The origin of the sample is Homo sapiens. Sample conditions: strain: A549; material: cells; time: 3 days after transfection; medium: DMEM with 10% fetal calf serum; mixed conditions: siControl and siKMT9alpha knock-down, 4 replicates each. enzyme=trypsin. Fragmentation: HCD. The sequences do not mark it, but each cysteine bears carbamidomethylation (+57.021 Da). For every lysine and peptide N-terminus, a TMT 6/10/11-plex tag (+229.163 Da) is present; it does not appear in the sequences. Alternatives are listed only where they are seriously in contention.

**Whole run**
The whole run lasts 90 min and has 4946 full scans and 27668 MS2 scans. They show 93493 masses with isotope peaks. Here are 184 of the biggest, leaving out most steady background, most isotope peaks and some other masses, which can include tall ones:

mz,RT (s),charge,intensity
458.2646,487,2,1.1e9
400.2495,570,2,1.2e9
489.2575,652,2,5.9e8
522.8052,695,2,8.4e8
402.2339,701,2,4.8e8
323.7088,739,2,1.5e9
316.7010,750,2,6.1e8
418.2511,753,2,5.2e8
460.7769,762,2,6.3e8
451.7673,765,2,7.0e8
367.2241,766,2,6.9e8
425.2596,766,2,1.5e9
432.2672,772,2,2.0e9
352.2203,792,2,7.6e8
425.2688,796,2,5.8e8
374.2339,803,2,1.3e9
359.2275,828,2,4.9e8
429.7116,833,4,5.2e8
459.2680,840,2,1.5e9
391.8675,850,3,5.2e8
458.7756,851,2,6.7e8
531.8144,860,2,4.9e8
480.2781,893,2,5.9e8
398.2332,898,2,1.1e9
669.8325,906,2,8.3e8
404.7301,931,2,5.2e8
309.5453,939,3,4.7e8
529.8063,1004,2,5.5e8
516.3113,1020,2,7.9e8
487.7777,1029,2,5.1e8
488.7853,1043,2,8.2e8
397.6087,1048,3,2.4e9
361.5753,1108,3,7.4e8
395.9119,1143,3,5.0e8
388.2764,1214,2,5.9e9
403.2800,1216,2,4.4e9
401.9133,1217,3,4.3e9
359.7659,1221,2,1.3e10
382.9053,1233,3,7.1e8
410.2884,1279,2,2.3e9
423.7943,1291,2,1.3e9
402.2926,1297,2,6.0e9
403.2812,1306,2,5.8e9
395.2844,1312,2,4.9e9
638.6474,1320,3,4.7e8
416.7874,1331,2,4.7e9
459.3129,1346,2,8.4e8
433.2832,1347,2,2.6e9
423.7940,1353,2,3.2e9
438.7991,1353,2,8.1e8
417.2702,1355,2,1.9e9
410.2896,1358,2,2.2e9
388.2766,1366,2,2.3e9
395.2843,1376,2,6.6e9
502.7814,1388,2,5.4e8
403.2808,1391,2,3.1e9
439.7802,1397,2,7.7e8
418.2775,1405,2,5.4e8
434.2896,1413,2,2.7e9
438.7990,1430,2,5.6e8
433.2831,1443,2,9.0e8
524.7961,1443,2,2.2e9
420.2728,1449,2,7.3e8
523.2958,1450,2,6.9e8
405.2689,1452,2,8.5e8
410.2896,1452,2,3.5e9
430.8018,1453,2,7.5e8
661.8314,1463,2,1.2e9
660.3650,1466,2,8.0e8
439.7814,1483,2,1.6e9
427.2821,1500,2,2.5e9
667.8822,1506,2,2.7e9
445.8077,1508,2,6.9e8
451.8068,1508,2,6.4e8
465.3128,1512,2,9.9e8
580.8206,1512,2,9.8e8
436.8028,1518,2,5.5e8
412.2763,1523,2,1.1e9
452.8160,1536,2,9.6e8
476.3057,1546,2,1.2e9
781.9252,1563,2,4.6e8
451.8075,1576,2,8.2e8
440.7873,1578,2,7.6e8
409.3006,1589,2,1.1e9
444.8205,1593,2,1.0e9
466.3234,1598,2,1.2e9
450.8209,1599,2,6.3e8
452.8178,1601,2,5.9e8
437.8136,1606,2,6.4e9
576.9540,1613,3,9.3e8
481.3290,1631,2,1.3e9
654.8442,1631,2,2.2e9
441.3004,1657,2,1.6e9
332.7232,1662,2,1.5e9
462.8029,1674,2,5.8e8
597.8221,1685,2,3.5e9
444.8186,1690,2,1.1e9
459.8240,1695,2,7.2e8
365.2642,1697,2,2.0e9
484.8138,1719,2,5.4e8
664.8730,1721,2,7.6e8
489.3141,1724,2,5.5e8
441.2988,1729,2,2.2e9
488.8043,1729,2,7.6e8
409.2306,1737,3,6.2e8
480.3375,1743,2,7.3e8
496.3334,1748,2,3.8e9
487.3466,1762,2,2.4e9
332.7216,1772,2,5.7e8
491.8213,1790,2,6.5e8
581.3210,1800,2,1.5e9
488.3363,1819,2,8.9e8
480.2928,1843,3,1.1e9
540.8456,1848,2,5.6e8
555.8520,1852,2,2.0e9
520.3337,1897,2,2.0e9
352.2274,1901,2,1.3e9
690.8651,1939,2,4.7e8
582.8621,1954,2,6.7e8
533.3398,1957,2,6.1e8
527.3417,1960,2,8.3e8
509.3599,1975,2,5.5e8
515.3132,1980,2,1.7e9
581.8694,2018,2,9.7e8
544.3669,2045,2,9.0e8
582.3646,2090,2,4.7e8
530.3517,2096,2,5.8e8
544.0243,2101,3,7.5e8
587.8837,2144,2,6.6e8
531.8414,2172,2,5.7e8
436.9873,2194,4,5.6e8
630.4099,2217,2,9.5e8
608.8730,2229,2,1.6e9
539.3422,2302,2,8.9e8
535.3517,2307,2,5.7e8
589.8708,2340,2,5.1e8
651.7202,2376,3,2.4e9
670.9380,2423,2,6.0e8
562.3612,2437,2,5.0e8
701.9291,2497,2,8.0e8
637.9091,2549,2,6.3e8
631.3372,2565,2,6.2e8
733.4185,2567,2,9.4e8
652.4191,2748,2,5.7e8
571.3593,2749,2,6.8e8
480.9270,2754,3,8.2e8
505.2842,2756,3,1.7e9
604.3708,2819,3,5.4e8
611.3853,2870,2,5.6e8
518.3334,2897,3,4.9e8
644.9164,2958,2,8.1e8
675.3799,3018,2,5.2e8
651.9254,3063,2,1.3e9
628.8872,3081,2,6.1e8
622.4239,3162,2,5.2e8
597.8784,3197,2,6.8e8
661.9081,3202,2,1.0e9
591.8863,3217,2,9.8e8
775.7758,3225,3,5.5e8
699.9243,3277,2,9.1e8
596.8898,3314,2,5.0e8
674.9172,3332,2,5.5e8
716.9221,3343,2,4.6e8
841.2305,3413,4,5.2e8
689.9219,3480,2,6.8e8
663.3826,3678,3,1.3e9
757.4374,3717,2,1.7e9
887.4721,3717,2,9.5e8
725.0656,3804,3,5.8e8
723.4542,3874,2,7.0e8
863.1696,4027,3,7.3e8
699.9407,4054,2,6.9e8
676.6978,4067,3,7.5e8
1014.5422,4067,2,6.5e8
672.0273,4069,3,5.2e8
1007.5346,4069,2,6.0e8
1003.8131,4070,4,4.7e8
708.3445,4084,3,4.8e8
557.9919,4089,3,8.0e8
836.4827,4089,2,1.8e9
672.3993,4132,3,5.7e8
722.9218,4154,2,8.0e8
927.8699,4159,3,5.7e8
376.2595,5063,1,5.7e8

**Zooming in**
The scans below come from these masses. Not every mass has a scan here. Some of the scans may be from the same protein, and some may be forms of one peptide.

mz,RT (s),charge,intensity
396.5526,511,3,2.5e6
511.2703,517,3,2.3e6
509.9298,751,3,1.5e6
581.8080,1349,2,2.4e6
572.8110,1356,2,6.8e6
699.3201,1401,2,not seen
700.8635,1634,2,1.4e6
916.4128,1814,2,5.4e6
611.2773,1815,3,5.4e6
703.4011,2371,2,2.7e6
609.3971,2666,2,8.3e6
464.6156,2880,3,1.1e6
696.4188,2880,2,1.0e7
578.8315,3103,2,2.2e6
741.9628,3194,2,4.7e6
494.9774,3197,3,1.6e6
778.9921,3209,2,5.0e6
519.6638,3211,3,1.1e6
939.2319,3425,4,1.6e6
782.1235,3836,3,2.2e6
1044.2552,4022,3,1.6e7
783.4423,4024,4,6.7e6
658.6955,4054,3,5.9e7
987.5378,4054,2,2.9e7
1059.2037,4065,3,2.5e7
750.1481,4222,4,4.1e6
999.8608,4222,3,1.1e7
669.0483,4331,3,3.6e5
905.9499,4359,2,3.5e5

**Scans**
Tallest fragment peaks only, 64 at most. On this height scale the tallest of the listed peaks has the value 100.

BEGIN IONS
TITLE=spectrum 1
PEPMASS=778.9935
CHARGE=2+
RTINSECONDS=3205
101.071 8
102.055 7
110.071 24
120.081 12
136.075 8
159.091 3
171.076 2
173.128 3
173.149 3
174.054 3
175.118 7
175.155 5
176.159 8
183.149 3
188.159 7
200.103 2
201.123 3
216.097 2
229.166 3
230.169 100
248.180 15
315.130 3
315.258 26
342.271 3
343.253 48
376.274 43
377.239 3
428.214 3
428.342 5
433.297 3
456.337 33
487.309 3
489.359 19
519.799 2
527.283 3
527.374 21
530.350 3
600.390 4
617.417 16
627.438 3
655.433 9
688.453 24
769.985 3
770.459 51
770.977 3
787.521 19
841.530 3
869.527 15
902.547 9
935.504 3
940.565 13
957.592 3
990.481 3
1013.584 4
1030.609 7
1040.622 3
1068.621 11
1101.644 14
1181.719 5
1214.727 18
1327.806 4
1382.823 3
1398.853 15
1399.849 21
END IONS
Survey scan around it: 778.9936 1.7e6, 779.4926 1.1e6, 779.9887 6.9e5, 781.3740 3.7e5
Assigned peaks: y1 (376.274), y2 (489.359), y3 (617.417), y4 (688.453), y5 (787.521), y6 (902.547), y7 (1030.609), y8 (1101.644), y9 (1214.727), b1 (343.253), b2 (456.337), b3 (527.374), b4 (655.433), b5 (770.459), b6 (869.527), b7 (940.565), b8 (1068.621), y3-NH3 (600.390), y7-NH3 (1013.584), a1 (315.258), a2 (428.342), a4 (627.438), a6 (841.530), a8 (1040.622), p-H2O++ (769.985), internal AQ (200.103), internal AQD (315.130), internal LAQD (428.214), imm(Q) (101.071), cleaved tag (230.169)
Matches:
- ILAQDVAQLK | 99%

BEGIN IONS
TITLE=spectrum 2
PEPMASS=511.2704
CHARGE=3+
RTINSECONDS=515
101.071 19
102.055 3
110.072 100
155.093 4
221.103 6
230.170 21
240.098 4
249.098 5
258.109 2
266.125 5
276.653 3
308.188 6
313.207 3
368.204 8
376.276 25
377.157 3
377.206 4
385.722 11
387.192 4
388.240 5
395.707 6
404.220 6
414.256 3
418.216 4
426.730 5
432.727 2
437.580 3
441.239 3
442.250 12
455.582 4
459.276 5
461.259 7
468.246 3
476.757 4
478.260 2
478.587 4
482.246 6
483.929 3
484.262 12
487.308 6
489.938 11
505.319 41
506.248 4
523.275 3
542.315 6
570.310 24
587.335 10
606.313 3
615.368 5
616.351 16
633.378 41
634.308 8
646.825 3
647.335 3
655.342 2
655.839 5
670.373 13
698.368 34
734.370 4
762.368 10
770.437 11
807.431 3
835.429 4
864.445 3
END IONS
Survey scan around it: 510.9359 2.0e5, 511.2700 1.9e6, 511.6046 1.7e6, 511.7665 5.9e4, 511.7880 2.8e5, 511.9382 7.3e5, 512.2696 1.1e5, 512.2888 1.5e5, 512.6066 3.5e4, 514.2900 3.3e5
Assigned peaks: y1 (376.276), y2 (505.319), y3 (633.378), y4 (770.437), y4++ (385.722), b1 (377.206), b2 (506.248), b3 (634.308), b4 (762.368), y2-H2O (487.308), y3-H2O (615.368), y3-NH3 (616.351), y3-H2O++ (308.188), y5-NH3++ (441.239), b2-CH4SO (442.250), b3-CH4SO (570.310), b4-CH4SO (698.368), b5-CH4SO (835.429), a3 (606.313), a4 (734.370), p-CH4SO+++ (489.938), internal EQ-H2O (240.098), internal EQ (258.109), internal QH (266.125), imm(Q) (101.071), imm(E) (102.055), imm(H) (110.072), cleaved tag (230.170)
Matches:
- M[+15.9949]EQQHQEK | 99%

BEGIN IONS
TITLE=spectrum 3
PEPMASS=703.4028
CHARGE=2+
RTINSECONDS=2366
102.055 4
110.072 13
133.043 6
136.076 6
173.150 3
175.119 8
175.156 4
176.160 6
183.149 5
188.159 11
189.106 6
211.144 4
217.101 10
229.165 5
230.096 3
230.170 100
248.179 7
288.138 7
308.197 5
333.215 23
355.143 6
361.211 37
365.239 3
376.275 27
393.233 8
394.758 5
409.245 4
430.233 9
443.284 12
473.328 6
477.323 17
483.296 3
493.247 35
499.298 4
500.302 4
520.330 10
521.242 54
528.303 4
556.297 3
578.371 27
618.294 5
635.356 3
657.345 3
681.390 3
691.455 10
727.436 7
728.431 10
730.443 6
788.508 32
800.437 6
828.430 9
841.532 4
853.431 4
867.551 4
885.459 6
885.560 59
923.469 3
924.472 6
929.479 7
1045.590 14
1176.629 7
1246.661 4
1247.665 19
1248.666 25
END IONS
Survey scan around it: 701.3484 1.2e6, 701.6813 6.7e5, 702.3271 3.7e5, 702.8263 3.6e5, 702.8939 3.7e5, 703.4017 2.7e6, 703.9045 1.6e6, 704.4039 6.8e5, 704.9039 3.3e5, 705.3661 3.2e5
Assigned peaks: y1 (376.275), y2 (477.323), y3 (578.371), y4 (691.455), y5 (788.508), y5++ (394.758), y6 (885.560), y6++ (443.284), y7 (1045.590), b1 (361.211), b2 (521.242), b3 (618.294), b5 (828.430), b6 (929.479), y6-H2O (867.551), a1 (333.215), a2 (493.247), a5 (800.437), internal PL-CO (183.149), internal PL (211.144), internal PPL (308.197), internal CPP (355.143), internal PPLT (409.245), imm(C(cam)) (133.043), cleaved tag (230.170)
Matches:
- MCPPLTTK | 99%

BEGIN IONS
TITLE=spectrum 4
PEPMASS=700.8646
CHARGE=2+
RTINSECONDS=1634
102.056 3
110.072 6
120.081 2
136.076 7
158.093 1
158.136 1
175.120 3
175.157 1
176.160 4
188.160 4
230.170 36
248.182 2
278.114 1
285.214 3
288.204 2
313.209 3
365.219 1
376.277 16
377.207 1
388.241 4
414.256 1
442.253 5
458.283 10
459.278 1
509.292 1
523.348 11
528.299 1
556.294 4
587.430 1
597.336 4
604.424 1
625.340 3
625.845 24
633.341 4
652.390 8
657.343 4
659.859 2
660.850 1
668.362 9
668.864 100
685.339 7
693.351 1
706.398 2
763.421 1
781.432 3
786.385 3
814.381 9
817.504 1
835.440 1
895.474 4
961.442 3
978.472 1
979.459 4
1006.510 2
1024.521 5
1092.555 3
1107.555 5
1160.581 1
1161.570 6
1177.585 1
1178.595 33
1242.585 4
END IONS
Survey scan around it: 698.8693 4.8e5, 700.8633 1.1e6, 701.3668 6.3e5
Assigned peaks: y1 (376.277), y2 (523.348), y3 (652.390), y4 (781.432), y5 (895.474), y6 (1024.521), b1 (377.207), y4-H2O (763.421), y6-H2O (1006.510), b2-CH4SO (442.253), b3-CH4SO (556.294), b4-CH4SO (685.339), b5-CH4SO (814.381), p-CH4SO++ (668.864), imm(E) (102.056), imm(F) (120.081), cleaved tag (230.170)
Matches:
- M[+15.9949]ENEEFK | 90%

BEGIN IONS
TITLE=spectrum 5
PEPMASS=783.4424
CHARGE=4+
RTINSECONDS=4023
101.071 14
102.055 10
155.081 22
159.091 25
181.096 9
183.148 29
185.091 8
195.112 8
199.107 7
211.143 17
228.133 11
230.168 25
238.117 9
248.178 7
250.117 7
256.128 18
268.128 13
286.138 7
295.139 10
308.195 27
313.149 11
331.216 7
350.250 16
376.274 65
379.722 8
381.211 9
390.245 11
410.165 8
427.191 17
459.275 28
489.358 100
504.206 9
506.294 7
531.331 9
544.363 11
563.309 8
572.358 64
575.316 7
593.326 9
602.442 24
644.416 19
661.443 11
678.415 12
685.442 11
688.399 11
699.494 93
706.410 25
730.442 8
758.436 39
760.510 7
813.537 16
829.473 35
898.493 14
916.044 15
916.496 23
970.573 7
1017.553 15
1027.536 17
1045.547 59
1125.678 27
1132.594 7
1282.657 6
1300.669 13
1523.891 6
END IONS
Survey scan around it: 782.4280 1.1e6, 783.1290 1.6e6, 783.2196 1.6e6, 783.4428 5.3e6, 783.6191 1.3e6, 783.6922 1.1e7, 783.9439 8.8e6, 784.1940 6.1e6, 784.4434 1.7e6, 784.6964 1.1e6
Assigned peaks: y1 (376.274), y2 (489.358), y3 (602.442), y4 (699.494), y4++ (350.250), y5 (813.537), y8 (1125.678), y12 (1523.891), y15++ (916.044), b1 (331.216), b2 (459.275), b3 (572.358), b4 (758.436), b5 (829.473), b7 (1045.547), b10 (1300.669), b6-H2O (898.493), b7-H2O (1027.536), b10-H2O (1282.657), a3 (544.363), a4 (730.442), a7 (1017.553), internal PG (155.081), internal TP-H2O (181.096), internal PL-CO (183.148), internal PS (185.091), internal PP (195.112), internal TP (199.107), internal PL (211.143), internal PGT-H2O (238.117), internal PGT (256.128), internal PTS-H2O (268.128), internal PTS (286.138), internal PSQ-H2O (295.139), internal PPL (308.195), internal PSQ (313.149), internal PSQN (427.191), internal PPLPT (506.294), internal PPLPTS (593.326), imm(Q) (101.071), imm(E) (102.055), imm(W) (159.091), cleaved tag (230.168)
Matches:
- TQLWASEPGTPPLPTSLPSQNPILK | 99%

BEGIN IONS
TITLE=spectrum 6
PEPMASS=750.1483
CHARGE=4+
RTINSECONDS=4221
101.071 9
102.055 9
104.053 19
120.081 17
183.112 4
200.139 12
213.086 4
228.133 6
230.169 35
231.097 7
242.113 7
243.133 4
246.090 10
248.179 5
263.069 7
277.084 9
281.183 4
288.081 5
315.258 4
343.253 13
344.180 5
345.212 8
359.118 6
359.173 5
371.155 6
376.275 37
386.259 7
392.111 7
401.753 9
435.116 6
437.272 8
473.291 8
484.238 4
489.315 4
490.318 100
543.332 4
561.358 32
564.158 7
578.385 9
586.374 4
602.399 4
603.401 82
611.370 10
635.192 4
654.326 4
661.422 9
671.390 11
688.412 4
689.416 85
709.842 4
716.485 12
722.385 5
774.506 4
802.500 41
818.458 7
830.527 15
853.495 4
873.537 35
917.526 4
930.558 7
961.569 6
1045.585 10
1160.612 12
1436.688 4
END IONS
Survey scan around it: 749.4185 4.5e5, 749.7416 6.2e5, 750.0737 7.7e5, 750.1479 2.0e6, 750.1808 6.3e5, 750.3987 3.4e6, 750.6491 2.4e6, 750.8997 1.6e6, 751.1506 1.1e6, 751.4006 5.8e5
Assigned peaks: y1 (376.275), y3 (603.401), y4 (716.485), y5 (830.527), y6 (961.569), b1 (343.253), b2 (490.318), b3 (561.358), b4 (689.416), b5 (802.500), b6 (873.537), b7 (930.558), b8 (1045.585), b9 (1160.612), b11 (1436.688), y2-NH3 (473.291), y3-NH3 (586.374), a1 (315.258), a4 (661.422), a5 (774.506), internal NI-CO (200.139), internal TE-H2O (213.086), internal NI (228.133), internal TE (231.097), internal EL (243.133), internal MN (246.090), internal DM[+15.9949] (263.069), internal M[+15.9949]E (277.084), internal GDD (288.081), internal TEL (344.180), internal AGDD (359.118), internal LMN (359.173), internal DM[+15.9949]E (392.111), internal GDDM[+15.9949] (435.116), imm(Q) (101.071), imm(E) (102.055), imm(M) (104.053), imm(F) (120.081), cleaved tag (230.169)
Matches:
- LFAQLAGDDM[+15.9949]EVSATELMNILNK | 99%

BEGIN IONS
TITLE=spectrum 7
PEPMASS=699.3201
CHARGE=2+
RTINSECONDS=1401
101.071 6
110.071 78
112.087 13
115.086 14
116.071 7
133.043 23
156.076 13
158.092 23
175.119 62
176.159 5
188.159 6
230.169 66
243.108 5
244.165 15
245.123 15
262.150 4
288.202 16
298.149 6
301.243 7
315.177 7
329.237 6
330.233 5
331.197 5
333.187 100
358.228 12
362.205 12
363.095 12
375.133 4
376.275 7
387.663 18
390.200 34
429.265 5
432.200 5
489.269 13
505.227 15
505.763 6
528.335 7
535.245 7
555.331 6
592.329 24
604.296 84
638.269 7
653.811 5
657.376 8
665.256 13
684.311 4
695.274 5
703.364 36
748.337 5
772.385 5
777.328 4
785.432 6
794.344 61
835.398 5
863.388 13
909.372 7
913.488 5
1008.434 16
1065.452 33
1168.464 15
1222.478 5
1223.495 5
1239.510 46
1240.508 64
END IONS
Assigned peaks: y1 (175.119), y2 (262.150), y3 (333.187), y5 (535.245), y6 (695.274), y7 (794.344), y8 (909.372), y9 (1008.434), b1 (390.200), b2 (489.269), b3 (604.296), b4 (703.364), b5 (863.388), b7 (1065.452), y1-NH3 (158.092), y2-NH3 (245.123), y3-H2O (315.177), a1 (362.205), a5 (835.398), internal CSD (363.095), internal DVC (375.133), imm(R-NH3) (112.087), imm(C(cam)) (133.043), cleaved tag (230.169)
Matches:
- CVDVCSDASR | 99%

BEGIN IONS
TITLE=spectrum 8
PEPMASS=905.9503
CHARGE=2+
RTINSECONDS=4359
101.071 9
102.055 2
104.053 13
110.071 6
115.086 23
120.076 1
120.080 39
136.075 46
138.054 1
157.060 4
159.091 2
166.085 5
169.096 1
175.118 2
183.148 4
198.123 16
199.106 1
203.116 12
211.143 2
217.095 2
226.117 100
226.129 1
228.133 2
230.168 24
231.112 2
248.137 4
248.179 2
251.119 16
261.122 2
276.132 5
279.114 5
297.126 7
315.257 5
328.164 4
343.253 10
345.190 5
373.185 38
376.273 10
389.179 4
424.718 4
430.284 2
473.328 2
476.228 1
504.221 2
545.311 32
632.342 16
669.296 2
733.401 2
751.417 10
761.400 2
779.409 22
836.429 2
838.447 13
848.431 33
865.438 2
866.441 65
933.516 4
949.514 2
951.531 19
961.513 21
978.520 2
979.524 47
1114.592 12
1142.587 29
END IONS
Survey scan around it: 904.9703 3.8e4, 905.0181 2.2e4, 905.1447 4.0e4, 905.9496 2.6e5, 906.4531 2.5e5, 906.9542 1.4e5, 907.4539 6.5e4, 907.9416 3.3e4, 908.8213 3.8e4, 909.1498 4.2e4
Assigned peaks: y1 (166.085), y2 (297.126), y5 (669.296), b1 (343.253), b2 (430.284), b3 (545.311), b4 (632.342), b5 (779.409), b6 (866.441), b7 (979.524), b8 (1142.587), y2-H2O (279.114), b5-H2O (761.400), b6-H2O (848.431), b7-H2O (961.513), a1 (315.257), a5 (751.417), a6 (838.447), a7 (951.531), a8 (1114.592), internal PQ-CO (198.123), internal PQ (226.117), internal QF-CO (248.137), internal YP (261.122), internal QF (276.132), internal PQF (373.185), internal YPQ (389.179), internal PQFM (504.221), imm(Q) (101.071), imm(M) (104.053), imm(F) (120.080), imm(Y) (136.075), cleaved tag (230.168)
Matches:
- LSDSFSLYPQFMF | 99%

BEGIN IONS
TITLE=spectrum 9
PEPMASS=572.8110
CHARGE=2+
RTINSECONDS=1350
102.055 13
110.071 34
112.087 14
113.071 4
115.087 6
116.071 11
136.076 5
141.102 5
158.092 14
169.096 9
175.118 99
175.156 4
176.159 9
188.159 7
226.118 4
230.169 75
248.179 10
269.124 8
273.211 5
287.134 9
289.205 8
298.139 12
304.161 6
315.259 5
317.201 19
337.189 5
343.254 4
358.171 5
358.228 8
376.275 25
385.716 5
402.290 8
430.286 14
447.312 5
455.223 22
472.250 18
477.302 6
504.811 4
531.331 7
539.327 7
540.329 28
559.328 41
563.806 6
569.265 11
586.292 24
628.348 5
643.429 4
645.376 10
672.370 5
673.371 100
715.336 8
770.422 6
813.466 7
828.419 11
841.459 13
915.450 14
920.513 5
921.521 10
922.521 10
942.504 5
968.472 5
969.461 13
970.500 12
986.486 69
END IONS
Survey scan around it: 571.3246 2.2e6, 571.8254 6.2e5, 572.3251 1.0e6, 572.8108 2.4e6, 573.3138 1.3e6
Assigned peaks: y1 (175.118), y2 (304.161), y4 (472.250), y5 (586.292), y6 (715.336), y6++ (358.171), y7 (828.419), b1 (317.201), b2 (430.286), b3 (559.328), b4 (673.371), b5 (770.422), b6 (841.459), b7 (970.500), y1-NH3 (158.092), y2-NH3 (287.134), y4-NH3 (455.223), y5-NH3 (569.265), a1 (289.205), a2 (402.290), a3 (531.331), a4 (645.376), a6 (813.466), a7 (942.504), p-H2O++ (563.806), internal PA-CO (141.102), internal PA (169.096), internal PAE (298.139), imm(E) (102.055), imm(R-NH3) (112.087), cleaved tag (230.169)
Matches:
- SLENPAER | 99%

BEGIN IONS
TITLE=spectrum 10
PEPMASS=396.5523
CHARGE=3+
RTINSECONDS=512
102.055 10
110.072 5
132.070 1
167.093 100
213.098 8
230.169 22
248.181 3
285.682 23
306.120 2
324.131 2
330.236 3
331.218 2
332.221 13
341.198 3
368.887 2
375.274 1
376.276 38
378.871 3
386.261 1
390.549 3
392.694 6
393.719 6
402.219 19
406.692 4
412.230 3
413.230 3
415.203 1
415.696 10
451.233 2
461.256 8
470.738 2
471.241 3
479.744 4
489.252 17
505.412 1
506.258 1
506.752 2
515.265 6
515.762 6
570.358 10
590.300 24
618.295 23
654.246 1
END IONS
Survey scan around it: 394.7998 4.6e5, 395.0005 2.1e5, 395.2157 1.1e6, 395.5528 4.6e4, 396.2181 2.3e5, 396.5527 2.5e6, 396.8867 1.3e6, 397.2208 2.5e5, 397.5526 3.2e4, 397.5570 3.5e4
Assigned peaks: nothing assigned
Matches: none found

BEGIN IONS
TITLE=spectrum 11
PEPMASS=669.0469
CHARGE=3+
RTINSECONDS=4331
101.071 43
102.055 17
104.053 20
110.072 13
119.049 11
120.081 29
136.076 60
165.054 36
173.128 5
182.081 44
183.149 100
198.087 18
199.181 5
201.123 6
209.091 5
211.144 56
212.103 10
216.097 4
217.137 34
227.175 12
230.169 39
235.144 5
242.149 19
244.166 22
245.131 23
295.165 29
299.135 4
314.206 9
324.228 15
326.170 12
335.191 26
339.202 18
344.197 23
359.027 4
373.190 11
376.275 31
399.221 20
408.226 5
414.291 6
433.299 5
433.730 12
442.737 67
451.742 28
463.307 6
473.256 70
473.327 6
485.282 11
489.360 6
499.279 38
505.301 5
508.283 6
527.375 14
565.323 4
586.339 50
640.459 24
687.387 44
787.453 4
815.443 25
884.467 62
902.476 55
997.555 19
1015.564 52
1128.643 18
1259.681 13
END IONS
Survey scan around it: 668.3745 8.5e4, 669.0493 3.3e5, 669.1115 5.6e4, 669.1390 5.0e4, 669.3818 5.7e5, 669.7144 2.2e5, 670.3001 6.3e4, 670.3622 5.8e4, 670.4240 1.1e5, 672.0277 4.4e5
Assigned peaks: y1 (182.081), y2 (295.165), y4 (505.301), b2 (473.256), b3 (586.339), b4 (687.387), b5 (815.443), b6 (902.476), b7 (1015.564), b8 (1128.643), b9 (1259.681), b6-H2O (884.467), b7-H2O (997.555), a5 (787.453), internal SLI (314.206), internal PIL (324.228), internal IQP (339.202), internal MIQ (373.190), imm(Q) (101.071), imm(M) (104.053), imm(Y) (136.076), cleaved tag (230.169)
Matches:
- QDLTQSLIMIQPILY | 99%

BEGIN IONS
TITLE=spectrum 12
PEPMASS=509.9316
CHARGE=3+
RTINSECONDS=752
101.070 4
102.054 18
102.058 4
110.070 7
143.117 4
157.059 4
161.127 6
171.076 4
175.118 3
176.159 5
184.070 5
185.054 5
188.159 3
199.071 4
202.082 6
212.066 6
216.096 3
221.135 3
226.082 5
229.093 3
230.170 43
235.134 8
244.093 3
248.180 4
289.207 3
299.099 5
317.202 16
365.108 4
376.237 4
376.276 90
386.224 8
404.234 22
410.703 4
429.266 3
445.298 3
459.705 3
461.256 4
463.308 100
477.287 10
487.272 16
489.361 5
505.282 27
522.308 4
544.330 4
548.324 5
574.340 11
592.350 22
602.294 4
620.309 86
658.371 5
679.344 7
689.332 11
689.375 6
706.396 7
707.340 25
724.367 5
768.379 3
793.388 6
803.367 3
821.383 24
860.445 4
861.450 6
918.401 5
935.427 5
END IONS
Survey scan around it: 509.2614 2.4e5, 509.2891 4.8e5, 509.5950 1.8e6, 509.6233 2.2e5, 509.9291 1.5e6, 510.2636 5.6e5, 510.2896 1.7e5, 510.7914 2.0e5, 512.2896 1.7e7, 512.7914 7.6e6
Assigned peaks: y1 (376.276), y2 (463.308), y3 (592.350), y4 (706.396), b1 (317.202), b2 (404.234), b3 (505.282), b4 (620.309), b5 (707.340), b6 (821.383), b7 (935.427), y2-H2O (445.298), y3-H2O (574.340), b2-H2O (386.224), b3-H2O (487.272), b4-H2O (602.294), b5-H2O (689.332), b6-H2O (803.367), b7-NH3 (918.401), a1 (289.207), a2 (376.237), a3 (477.287), a5 (679.344), a6 (793.388), internal SN-H2O (184.070), internal SN (202.082), internal NE-CO (216.096), internal NE-H2O (226.082), internal NN (229.093), internal NE (244.093), imm(E) (102.054), cleaved tag (230.170)
Matches:
- SSTDSNNESK isolated at M+1 | 99%

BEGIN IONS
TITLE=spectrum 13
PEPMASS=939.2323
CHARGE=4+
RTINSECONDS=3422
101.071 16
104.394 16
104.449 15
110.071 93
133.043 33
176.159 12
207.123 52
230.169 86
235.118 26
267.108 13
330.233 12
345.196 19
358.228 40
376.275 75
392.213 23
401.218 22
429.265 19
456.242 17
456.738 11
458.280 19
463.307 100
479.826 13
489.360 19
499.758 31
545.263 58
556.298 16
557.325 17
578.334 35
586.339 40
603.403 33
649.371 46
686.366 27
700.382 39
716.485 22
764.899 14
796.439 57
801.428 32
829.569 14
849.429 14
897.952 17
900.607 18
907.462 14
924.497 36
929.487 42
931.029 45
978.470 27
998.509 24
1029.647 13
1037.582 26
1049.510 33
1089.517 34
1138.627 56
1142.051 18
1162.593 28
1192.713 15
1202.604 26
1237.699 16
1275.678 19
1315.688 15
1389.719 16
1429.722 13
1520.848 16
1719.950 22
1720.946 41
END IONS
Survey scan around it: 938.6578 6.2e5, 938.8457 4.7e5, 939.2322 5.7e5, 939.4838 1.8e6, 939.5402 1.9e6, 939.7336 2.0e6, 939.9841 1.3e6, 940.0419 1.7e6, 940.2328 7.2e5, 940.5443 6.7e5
Assigned peaks: y1 (376.275), y2 (463.307), y3 (578.334), y4 (649.371), y5 (796.439), y6 (924.497), y7 (1037.582), y8 (1138.627), y9 (1237.699), b1 (345.196), b2 (458.280), b3 (586.339), b4 (700.382), b5 (801.428), b6 (929.487), b7 (1089.517), b8 (1202.604), b9 (1315.688), b10 (1429.722), b13++ (897.952), b18++ (1142.051), internal PH-CO (207.123), internal PH (235.118), internal EH (267.108), internal LNVE (456.242), imm(Q) (101.071), imm(H) (110.071), imm(C(cam)) (133.043), cleaved tag (230.169)
Matches:
- DIQNTQCLLNVEHLSAGCPHVTLQFADSK | 99%

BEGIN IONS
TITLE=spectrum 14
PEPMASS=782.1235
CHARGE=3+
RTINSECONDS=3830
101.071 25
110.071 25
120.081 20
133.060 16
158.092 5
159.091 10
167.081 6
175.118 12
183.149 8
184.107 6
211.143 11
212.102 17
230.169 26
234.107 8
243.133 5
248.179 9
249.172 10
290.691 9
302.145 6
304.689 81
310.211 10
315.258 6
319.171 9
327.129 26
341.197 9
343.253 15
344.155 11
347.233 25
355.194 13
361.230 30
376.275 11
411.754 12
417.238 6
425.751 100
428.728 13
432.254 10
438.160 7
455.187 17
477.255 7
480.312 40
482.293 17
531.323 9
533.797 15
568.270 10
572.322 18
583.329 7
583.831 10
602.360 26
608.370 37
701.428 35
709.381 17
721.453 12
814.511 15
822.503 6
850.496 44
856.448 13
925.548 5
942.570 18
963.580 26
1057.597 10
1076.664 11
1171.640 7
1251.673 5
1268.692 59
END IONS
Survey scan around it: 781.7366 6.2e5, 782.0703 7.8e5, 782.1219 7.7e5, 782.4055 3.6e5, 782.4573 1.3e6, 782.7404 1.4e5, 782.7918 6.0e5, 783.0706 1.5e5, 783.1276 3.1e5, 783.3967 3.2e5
Assigned peaks: y1 (175.118), y3 (319.171), y4 (432.254), y5 (531.323), y6 (602.360), y7 (701.428), y8 (814.511), y9 (942.570), y10 (1057.597), y11 (1171.640), y12 (1268.692), b1 (343.253), b2 (480.312), b3 (608.370), b3++ (304.689), b4 (721.453), b4++ (361.230), b5 (850.496), b5++ (425.751), b6 (963.580), b6++ (482.293), b7 (1076.664), y1-NH3 (158.092), y3-NH3 (302.145), y9-NH3 (925.548), y12-NH3 (1251.673), b5-NH3++ (417.238), a1 (315.258), a5 (822.503), internal IP-CO (183.149), internal PN-CO (184.107), internal IP (211.143), internal PN (212.102), internal IE (243.133), internal PND (327.129), internal PNDQ (455.187), internal PNDQL (568.270), imm(Q) (101.071), imm(H) (110.071), cleaved tag (230.169)
Matches:
- IHQIELIPNDQLVAVISGR | 99%

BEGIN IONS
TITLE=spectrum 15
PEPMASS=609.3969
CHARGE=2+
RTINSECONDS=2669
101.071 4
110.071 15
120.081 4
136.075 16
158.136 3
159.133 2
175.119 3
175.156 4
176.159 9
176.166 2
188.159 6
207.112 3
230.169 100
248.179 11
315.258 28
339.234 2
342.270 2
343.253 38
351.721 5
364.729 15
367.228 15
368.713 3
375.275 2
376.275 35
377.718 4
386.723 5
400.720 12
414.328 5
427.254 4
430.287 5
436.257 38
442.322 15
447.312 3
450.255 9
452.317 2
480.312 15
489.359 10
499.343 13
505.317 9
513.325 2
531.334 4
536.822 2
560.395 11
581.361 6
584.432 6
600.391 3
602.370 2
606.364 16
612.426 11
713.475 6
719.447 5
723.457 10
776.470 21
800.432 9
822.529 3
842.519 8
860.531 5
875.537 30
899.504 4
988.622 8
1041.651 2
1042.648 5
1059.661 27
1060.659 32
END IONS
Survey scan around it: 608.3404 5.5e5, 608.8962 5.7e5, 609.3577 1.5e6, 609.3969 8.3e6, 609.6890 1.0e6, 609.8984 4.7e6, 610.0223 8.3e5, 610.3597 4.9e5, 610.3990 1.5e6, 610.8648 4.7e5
Assigned peaks: y1 (376.275), y2 (505.317), y3 (606.364), y4 (719.447), y5 (776.470), y6 (875.537), b1 (343.253), b2 (442.322), b3 (499.343), b4 (612.426), b5 (713.475), b6 (842.519), a1 (315.258), a2 (414.328), a4 (584.432), p-H2O++ (600.391), cleaved tag (230.169)
Matches:
- IVGLTEK | 90%
- LVGLTEK | 10%
Leucine and isoleucine cannot be told apart here.

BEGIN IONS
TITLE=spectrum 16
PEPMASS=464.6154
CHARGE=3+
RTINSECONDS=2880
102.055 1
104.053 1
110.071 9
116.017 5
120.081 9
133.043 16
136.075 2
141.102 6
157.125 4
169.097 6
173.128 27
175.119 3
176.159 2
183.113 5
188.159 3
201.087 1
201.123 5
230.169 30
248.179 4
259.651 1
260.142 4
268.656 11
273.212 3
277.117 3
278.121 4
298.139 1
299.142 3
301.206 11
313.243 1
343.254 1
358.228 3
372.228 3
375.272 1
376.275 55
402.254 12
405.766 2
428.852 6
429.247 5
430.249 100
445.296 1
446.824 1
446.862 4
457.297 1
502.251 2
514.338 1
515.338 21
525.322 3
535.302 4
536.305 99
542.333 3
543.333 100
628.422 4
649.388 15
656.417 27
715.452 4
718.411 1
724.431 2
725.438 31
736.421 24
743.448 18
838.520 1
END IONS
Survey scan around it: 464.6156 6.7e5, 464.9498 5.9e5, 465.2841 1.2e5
Assigned peaks: y1 (376.275), y2 (536.305), y2++ (268.656), y3 (649.388), y4 (736.421), b1 (301.206), b2 (430.249), b3 (543.333), b4 (656.417), b5 (743.448), y2-NH3++ (260.142), y4-H2O (718.411), b3-H2O (525.322), b5-H2O (725.438), b6-H2O (838.520), a1 (273.212), a2 (402.254), a3 (515.338), a4 (628.422), a5 (715.452), internal IS-CO (173.128), internal IS-H2O (183.113), internal IS (201.123), imm(E) (102.055), imm(C(cam)) (133.043), cleaved tag (230.169)
Matches:
- AEIISLCK | 99%

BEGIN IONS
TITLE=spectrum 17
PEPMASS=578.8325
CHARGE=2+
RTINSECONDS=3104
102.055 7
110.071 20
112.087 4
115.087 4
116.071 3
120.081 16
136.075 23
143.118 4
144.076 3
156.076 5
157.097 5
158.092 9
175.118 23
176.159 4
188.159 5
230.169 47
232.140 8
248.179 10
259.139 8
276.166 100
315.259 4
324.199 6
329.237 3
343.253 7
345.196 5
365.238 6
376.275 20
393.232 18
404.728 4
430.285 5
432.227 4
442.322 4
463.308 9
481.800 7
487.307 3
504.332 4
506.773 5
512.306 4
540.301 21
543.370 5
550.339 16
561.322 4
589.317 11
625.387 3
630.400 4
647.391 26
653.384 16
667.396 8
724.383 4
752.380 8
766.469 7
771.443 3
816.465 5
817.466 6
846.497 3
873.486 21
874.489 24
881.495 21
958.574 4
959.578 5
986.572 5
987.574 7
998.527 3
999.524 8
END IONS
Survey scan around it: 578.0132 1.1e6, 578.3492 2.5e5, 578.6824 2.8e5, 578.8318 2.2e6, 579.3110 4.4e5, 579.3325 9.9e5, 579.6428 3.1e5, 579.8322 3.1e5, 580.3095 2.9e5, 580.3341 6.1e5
Assigned peaks: y1 (175.118), y2 (276.166), b1 (393.232), b2 (540.301), b3 (653.384), b4 (766.469), b5 (881.495), y1-NH3 (158.092), y2-NH3 (259.139), a1 (365.238), a2 (512.306), a3 (625.387), imm(R-NH3) (112.087), imm(F) (120.081), imm(Y) (136.075), cleaved tag (230.169)
Matches:
- YFILDTR | 99%

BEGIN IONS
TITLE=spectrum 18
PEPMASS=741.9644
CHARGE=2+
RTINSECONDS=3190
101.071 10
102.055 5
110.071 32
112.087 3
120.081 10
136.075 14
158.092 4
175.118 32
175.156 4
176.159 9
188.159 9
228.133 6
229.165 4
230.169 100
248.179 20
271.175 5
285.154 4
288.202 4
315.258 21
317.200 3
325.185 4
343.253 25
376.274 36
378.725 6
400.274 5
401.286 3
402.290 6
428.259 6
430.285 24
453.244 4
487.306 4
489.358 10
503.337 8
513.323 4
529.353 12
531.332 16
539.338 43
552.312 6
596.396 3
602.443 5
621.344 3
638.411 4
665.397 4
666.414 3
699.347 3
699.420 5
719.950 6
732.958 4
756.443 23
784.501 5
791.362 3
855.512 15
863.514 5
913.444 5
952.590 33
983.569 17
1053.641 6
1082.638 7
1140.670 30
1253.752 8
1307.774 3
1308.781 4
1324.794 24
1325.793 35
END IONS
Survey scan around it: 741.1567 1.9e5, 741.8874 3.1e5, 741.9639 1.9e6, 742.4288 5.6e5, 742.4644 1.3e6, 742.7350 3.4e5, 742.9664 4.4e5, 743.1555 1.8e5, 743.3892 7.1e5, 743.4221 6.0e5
Assigned peaks: y1 (175.118), y2 (288.202), y3 (401.286), y7 (784.501), y9 (952.590), y10 (1053.641), y11 (1140.670), b1 (343.253), b2 (430.285), b3 (531.332), b5 (699.420), b6 (756.443), b7 (855.512), b8 (983.569), b9 (1082.638), y1-NH3 (158.092), y2-NH3 (271.175), b3-H2O (513.323), a1 (315.258), a2 (402.290), a3 (503.337), p-H2O++ (732.958), internal AGV (228.133), internal GVQ (285.154), internal PAGV (325.185), internal PAGVQ (453.244), internal PAGVQV (552.312), imm(Q) (101.071), imm(R-NH3) (112.087), cleaved tag (230.169)
Matches:
- LSTPAGVQVILR | 99%

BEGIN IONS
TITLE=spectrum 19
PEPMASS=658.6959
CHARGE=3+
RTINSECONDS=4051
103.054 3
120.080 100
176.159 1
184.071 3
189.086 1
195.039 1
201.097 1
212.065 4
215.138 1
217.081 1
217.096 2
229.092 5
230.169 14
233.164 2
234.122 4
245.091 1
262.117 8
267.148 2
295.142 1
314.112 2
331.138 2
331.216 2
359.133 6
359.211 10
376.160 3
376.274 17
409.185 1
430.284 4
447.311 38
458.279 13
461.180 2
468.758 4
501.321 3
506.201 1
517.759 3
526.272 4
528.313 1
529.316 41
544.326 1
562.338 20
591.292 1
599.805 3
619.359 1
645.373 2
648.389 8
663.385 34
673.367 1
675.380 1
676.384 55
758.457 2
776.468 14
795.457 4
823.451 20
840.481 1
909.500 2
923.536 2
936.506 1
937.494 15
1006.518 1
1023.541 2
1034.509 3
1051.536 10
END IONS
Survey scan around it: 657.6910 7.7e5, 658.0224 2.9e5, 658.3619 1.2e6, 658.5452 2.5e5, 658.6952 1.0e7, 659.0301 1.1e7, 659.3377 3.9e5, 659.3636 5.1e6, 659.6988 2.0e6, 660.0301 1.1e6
Assigned peaks: y1 (376.274), y2 (447.311), y3 (562.338), y4 (663.385), y5 (776.468), y6 (923.536), b1 (359.211), b2 (458.279), b3 (529.316), b4 (676.384), b5 (823.451), b6 (937.494), b7 (1051.536), y3-H2O (544.326), y4-H2O (645.373), y5-H2O (758.457), b7-NH3 (1034.509), a1 (331.216), a2 (430.284), a3 (501.321), a4 (648.389), a5 (795.457), a6 (909.500), a7 (1023.541), internal TD-CO (189.086), internal NN-CO (201.097), internal LT (215.138), internal TD (217.081), internal NN (229.092), internal FN-CO (234.122), internal FN (262.117), internal FF-CO (267.148), internal FF (295.142), internal FNN (376.160), internal FFN (409.185), imm(F) (120.080), cleaved tag (230.169)
Matches:
- EVAFFNNFLTDAK | 99%

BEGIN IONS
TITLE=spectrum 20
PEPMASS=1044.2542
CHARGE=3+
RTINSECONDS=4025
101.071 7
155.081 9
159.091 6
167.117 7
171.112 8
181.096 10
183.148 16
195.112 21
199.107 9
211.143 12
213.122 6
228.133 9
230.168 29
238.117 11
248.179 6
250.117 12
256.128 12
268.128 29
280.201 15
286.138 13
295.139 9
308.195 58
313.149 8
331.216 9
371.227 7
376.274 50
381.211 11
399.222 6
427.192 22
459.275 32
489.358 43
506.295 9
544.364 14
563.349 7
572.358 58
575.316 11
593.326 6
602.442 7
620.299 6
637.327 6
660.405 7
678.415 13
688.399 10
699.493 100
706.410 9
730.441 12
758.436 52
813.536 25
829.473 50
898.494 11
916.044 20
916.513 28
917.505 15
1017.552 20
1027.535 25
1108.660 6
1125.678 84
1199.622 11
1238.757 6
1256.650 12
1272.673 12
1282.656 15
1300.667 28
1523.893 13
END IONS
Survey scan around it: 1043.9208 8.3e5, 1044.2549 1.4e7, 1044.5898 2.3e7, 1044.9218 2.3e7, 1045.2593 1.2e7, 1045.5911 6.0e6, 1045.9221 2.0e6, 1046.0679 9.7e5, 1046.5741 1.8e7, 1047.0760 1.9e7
The same neutral mass as scan 5, in a different charge state and at about the same time. The peaks in common include scan 5's y1, y2, y3, y4, y5, y8, y12 and y15++.
Assigned peaks: y1 (376.274), y2 (489.358), y3 (602.442), y4 (699.493), y5 (813.536), y8 (1125.678), y9 (1238.757), y12 (1523.893), y15++ (916.044), b1 (331.216), b2 (459.275), b3 (572.358), b4 (758.436), b5 (829.473), b6 (916.513), b9 (1199.622), b10 (1300.667), y8-NH3 (1108.660), b6-H2O (898.494), b7-H2O (1027.535), b10-H2O (1282.656), a3 (544.364), a4 (730.441), a10 (1272.673), internal PG (155.081), internal PP-CO (167.117), internal TP-CO (171.112), internal TP-H2O (181.096), internal PL-CO (183.148), internal PP (195.112), internal TP (199.107), internal PL (211.143), internal PGT-H2O (238.117), internal PGT (256.128), internal PTS-H2O (268.128), internal PTS (286.138), internal PSQ-H2O (295.139), internal PPL (308.195), internal PSQ (313.149), internal LPTS (399.222), internal PSQN (427.192), internal PPLPT (506.295), internal PPLPTS (593.326), internal PSQNPI (637.327), imm(Q) (101.071), imm(W) (159.091), cleaved tag (230.168)
Matches:
- TQLWASEPGTPPLPTSLPSQNPILK | 99%

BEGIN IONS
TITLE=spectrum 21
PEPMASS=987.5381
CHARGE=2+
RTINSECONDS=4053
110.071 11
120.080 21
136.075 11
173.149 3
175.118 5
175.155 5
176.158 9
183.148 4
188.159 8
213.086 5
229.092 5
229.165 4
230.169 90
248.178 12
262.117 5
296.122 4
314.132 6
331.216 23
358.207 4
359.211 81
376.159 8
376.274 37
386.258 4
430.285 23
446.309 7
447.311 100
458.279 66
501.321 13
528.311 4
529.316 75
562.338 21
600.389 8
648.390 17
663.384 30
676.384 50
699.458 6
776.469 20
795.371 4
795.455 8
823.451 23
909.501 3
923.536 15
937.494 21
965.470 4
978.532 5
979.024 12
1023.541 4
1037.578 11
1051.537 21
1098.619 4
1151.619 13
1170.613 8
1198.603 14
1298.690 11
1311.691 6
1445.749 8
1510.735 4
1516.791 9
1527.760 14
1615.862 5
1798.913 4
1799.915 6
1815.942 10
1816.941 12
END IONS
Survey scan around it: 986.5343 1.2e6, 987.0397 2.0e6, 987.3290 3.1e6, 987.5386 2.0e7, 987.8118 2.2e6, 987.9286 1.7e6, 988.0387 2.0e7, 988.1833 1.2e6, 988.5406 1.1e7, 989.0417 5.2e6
The same neutral mass as scan 19, in a different charge state and at about the same time. Shared peaks include scan 19's b6, b7, y1, y2, y3, y4, y5 and y6.
Assigned peaks: y1 (376.274), y2 (447.311), y3 (562.338), y4 (663.384), y5 (776.469), y6 (923.536), y7 (1037.578), y8 (1151.619), y9 (1298.690), y10 (1445.749), y11 (1516.791), y12 (1615.862), b1 (359.211), b2 (458.279), b3 (529.316), b4 (676.384), b5 (823.451), b6 (937.494), b7 (1051.537), b8 (1198.603), b9 (1311.691), b11 (1527.760), b11-NH3 (1510.735), a1 (331.216), a2 (430.285), a3 (501.321), a4 (648.390), a5 (795.455), a6 (909.501), a7 (1023.541), a8 (1170.613), p-H2O++ (978.532), p-NH3++ (979.024), internal NN (229.092), internal FN (262.117), internal FNN (376.159), imm(F) (120.080), cleaved tag (230.169)
Matches:
- EVAFFNNFLTDAK | 99%

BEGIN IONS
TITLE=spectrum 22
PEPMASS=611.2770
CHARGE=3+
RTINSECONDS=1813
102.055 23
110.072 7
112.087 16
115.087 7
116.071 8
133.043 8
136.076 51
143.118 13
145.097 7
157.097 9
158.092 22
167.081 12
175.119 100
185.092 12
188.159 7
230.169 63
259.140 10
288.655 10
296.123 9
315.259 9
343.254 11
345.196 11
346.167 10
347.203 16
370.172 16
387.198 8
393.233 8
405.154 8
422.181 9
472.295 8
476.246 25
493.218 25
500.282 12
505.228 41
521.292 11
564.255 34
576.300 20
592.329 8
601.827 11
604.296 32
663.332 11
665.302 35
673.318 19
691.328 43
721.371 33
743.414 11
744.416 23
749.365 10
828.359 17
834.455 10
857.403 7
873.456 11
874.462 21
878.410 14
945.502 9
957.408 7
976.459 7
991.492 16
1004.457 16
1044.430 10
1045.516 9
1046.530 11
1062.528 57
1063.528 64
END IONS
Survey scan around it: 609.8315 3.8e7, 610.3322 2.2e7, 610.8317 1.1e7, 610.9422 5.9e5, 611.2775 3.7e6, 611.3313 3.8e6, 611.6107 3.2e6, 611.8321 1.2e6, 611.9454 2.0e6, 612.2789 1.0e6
Assigned peaks: y1 (175.119), y3 (422.181), y4 (493.218), y5 (564.255), y6 (665.302), y7 (828.359), y8 (957.408), b1 (345.196), b2 (505.228), b3 (604.296), b4 (691.328), b7 (1004.457), y1-NH3 (158.092), y3-NH3 (405.154), b4-H2O (673.318), b6-H2O (857.403), a3 (576.300), a4 (663.332), a7 (976.459), internal SP-CO (157.097), internal SP-H2O (167.081), internal SP (185.092), imm(E) (102.055), imm(R-NH3) (112.087), imm(C(cam)) (133.043), imm(Y) (136.076), cleaved tag (230.169)
Matches:
- DCVSPSEYTAACSR | 99%

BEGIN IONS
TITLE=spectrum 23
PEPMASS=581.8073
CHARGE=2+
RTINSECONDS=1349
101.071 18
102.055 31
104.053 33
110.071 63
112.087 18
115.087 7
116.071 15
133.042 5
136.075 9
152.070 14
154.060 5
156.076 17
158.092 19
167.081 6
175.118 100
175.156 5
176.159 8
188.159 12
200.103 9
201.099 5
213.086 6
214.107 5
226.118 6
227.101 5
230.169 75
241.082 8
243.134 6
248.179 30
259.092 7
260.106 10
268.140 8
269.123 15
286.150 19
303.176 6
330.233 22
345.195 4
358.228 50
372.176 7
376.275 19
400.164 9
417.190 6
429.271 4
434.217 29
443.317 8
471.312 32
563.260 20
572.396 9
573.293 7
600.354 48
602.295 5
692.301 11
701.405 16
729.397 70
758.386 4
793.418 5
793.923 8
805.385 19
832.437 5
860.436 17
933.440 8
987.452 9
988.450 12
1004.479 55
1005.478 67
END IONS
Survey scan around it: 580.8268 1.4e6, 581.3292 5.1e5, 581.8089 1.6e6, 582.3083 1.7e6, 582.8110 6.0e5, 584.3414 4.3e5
Assigned peaks: y1 (175.118), y2 (303.176), y3 (434.217), y4 (563.260), y5 (692.301), y6 (805.385), b1 (358.228), b2 (471.312), b3 (600.354), b4 (729.397), b5 (860.436), y1-NH3 (158.092), y2-NH3 (286.150), y3-NH3 (417.190), a1 (330.233), a2 (443.317), a4 (701.405), a5 (832.437), p-NH3++ (573.293), internal EE-H2O (241.082), internal IE (243.134), internal EE (259.092), internal MQ (260.106), internal IEE (372.176), imm(Q) (101.071), imm(E) (102.055), imm(M) (104.053), imm(R-NH3) (112.087), cleaved tag (230.169)
Matches:
- QIEEMQR | 99%

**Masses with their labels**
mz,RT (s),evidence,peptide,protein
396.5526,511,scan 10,unlabelled,-
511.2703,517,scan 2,M[+15.9949]EQQHQEK,KIF4A (or a close relative)
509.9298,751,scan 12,SSTDSNNESK isolated at M+1,CPD
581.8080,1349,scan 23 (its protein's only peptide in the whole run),QIEEMQR,EXT2 (rests on one peptide)
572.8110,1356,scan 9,SLENPAER,TAX1BP1
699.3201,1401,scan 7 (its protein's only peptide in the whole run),CVDVCSDASR,ZBED5 (rests on one peptide)
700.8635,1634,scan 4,M[+15.9949]ENEEFK,TAX1BP1
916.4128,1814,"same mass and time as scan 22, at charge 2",DCVSPSEYTAACSR,VPS28
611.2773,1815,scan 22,DCVSPSEYTAACSR,VPS28
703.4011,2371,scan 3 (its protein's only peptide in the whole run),MCPPLTTK,WDR11 (rests on one peptide)
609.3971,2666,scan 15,IVGLTEK,KIF4A (or a close relative)
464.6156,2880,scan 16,AEIISLCK,SRRT
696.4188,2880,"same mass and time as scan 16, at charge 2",AEIISLCK,SRRT
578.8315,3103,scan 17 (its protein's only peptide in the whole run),YFILDTR,PLEKHA1 (rests on one peptide)
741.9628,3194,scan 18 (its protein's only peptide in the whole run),LSTPAGVQVILR,MRPL34 (rests on one peptide)
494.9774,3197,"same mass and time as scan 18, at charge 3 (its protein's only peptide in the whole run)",LSTPAGVQVILR,MRPL34 (rests on one peptide)
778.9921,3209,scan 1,ILAQDVAQLK,KIF4A
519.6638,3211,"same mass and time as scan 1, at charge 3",ILAQDVAQLK,KIF4A
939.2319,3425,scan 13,DIQNTQCLLNVEHLSAGCPHVTLQFADSK,SND1
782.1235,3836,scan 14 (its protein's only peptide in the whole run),IHQIELIPNDQLVAVISGR,CDC42BPA (rests on one peptide)
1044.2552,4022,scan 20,TQLWASEPGTPPLPTSLPSQNPILK,SRRT
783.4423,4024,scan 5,TQLWASEPGTPPLPTSLPSQNPILK,SRRT
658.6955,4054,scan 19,EVAFFNNFLTDAK,SRRT
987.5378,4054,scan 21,EVAFFNNFLTDAK,SRRT
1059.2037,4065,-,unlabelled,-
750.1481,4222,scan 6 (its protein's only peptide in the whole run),LFAQLAGDDM[+15.9949]EVSATELMNILNK,CAPNS1 (rests on one peptide)
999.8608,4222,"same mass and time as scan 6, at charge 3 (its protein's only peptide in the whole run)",LFAQLAGDDM[+15.9949]EVSATELMNILNK,CAPNS1 (rests on one peptide)
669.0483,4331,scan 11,QDLTQSLIMIQPILY,SEC23B (or a close relative)
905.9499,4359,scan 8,LSDSFSLYPQFMF,SEC23B

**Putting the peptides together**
- Scans 1, 2 and 15: 3 peptides of Chromosome-associated kinesin KIF4A (KIF4A, O95239). These scans cover residues 173-179, 773-782 and 923-930 of its 1232 residues. 2 of the peptides could also come from a close relative.
- Scans 4 and 9: 2 peptides of Tax1-binding protein 1 (TAX1BP1, Q86VP1). These scans cover residues 215-221 and 593-600 of its 789 residues.
- Scans 5, 16, 19, 20 and 21: 3 peptides of Serrate RNA effector molecule homolog (SRRT, Q9BXP5). These scans cover residues 435-442, 535-559 and 746-758 of its 876 residues.
- Scans 8 and 11: 2 peptides of Protein transport protein Sec23B (SEC23B, Q15437). These scans cover residues 572-584 and 612-626 of its 767 residues. 1 of the peptides could also come from a close relative.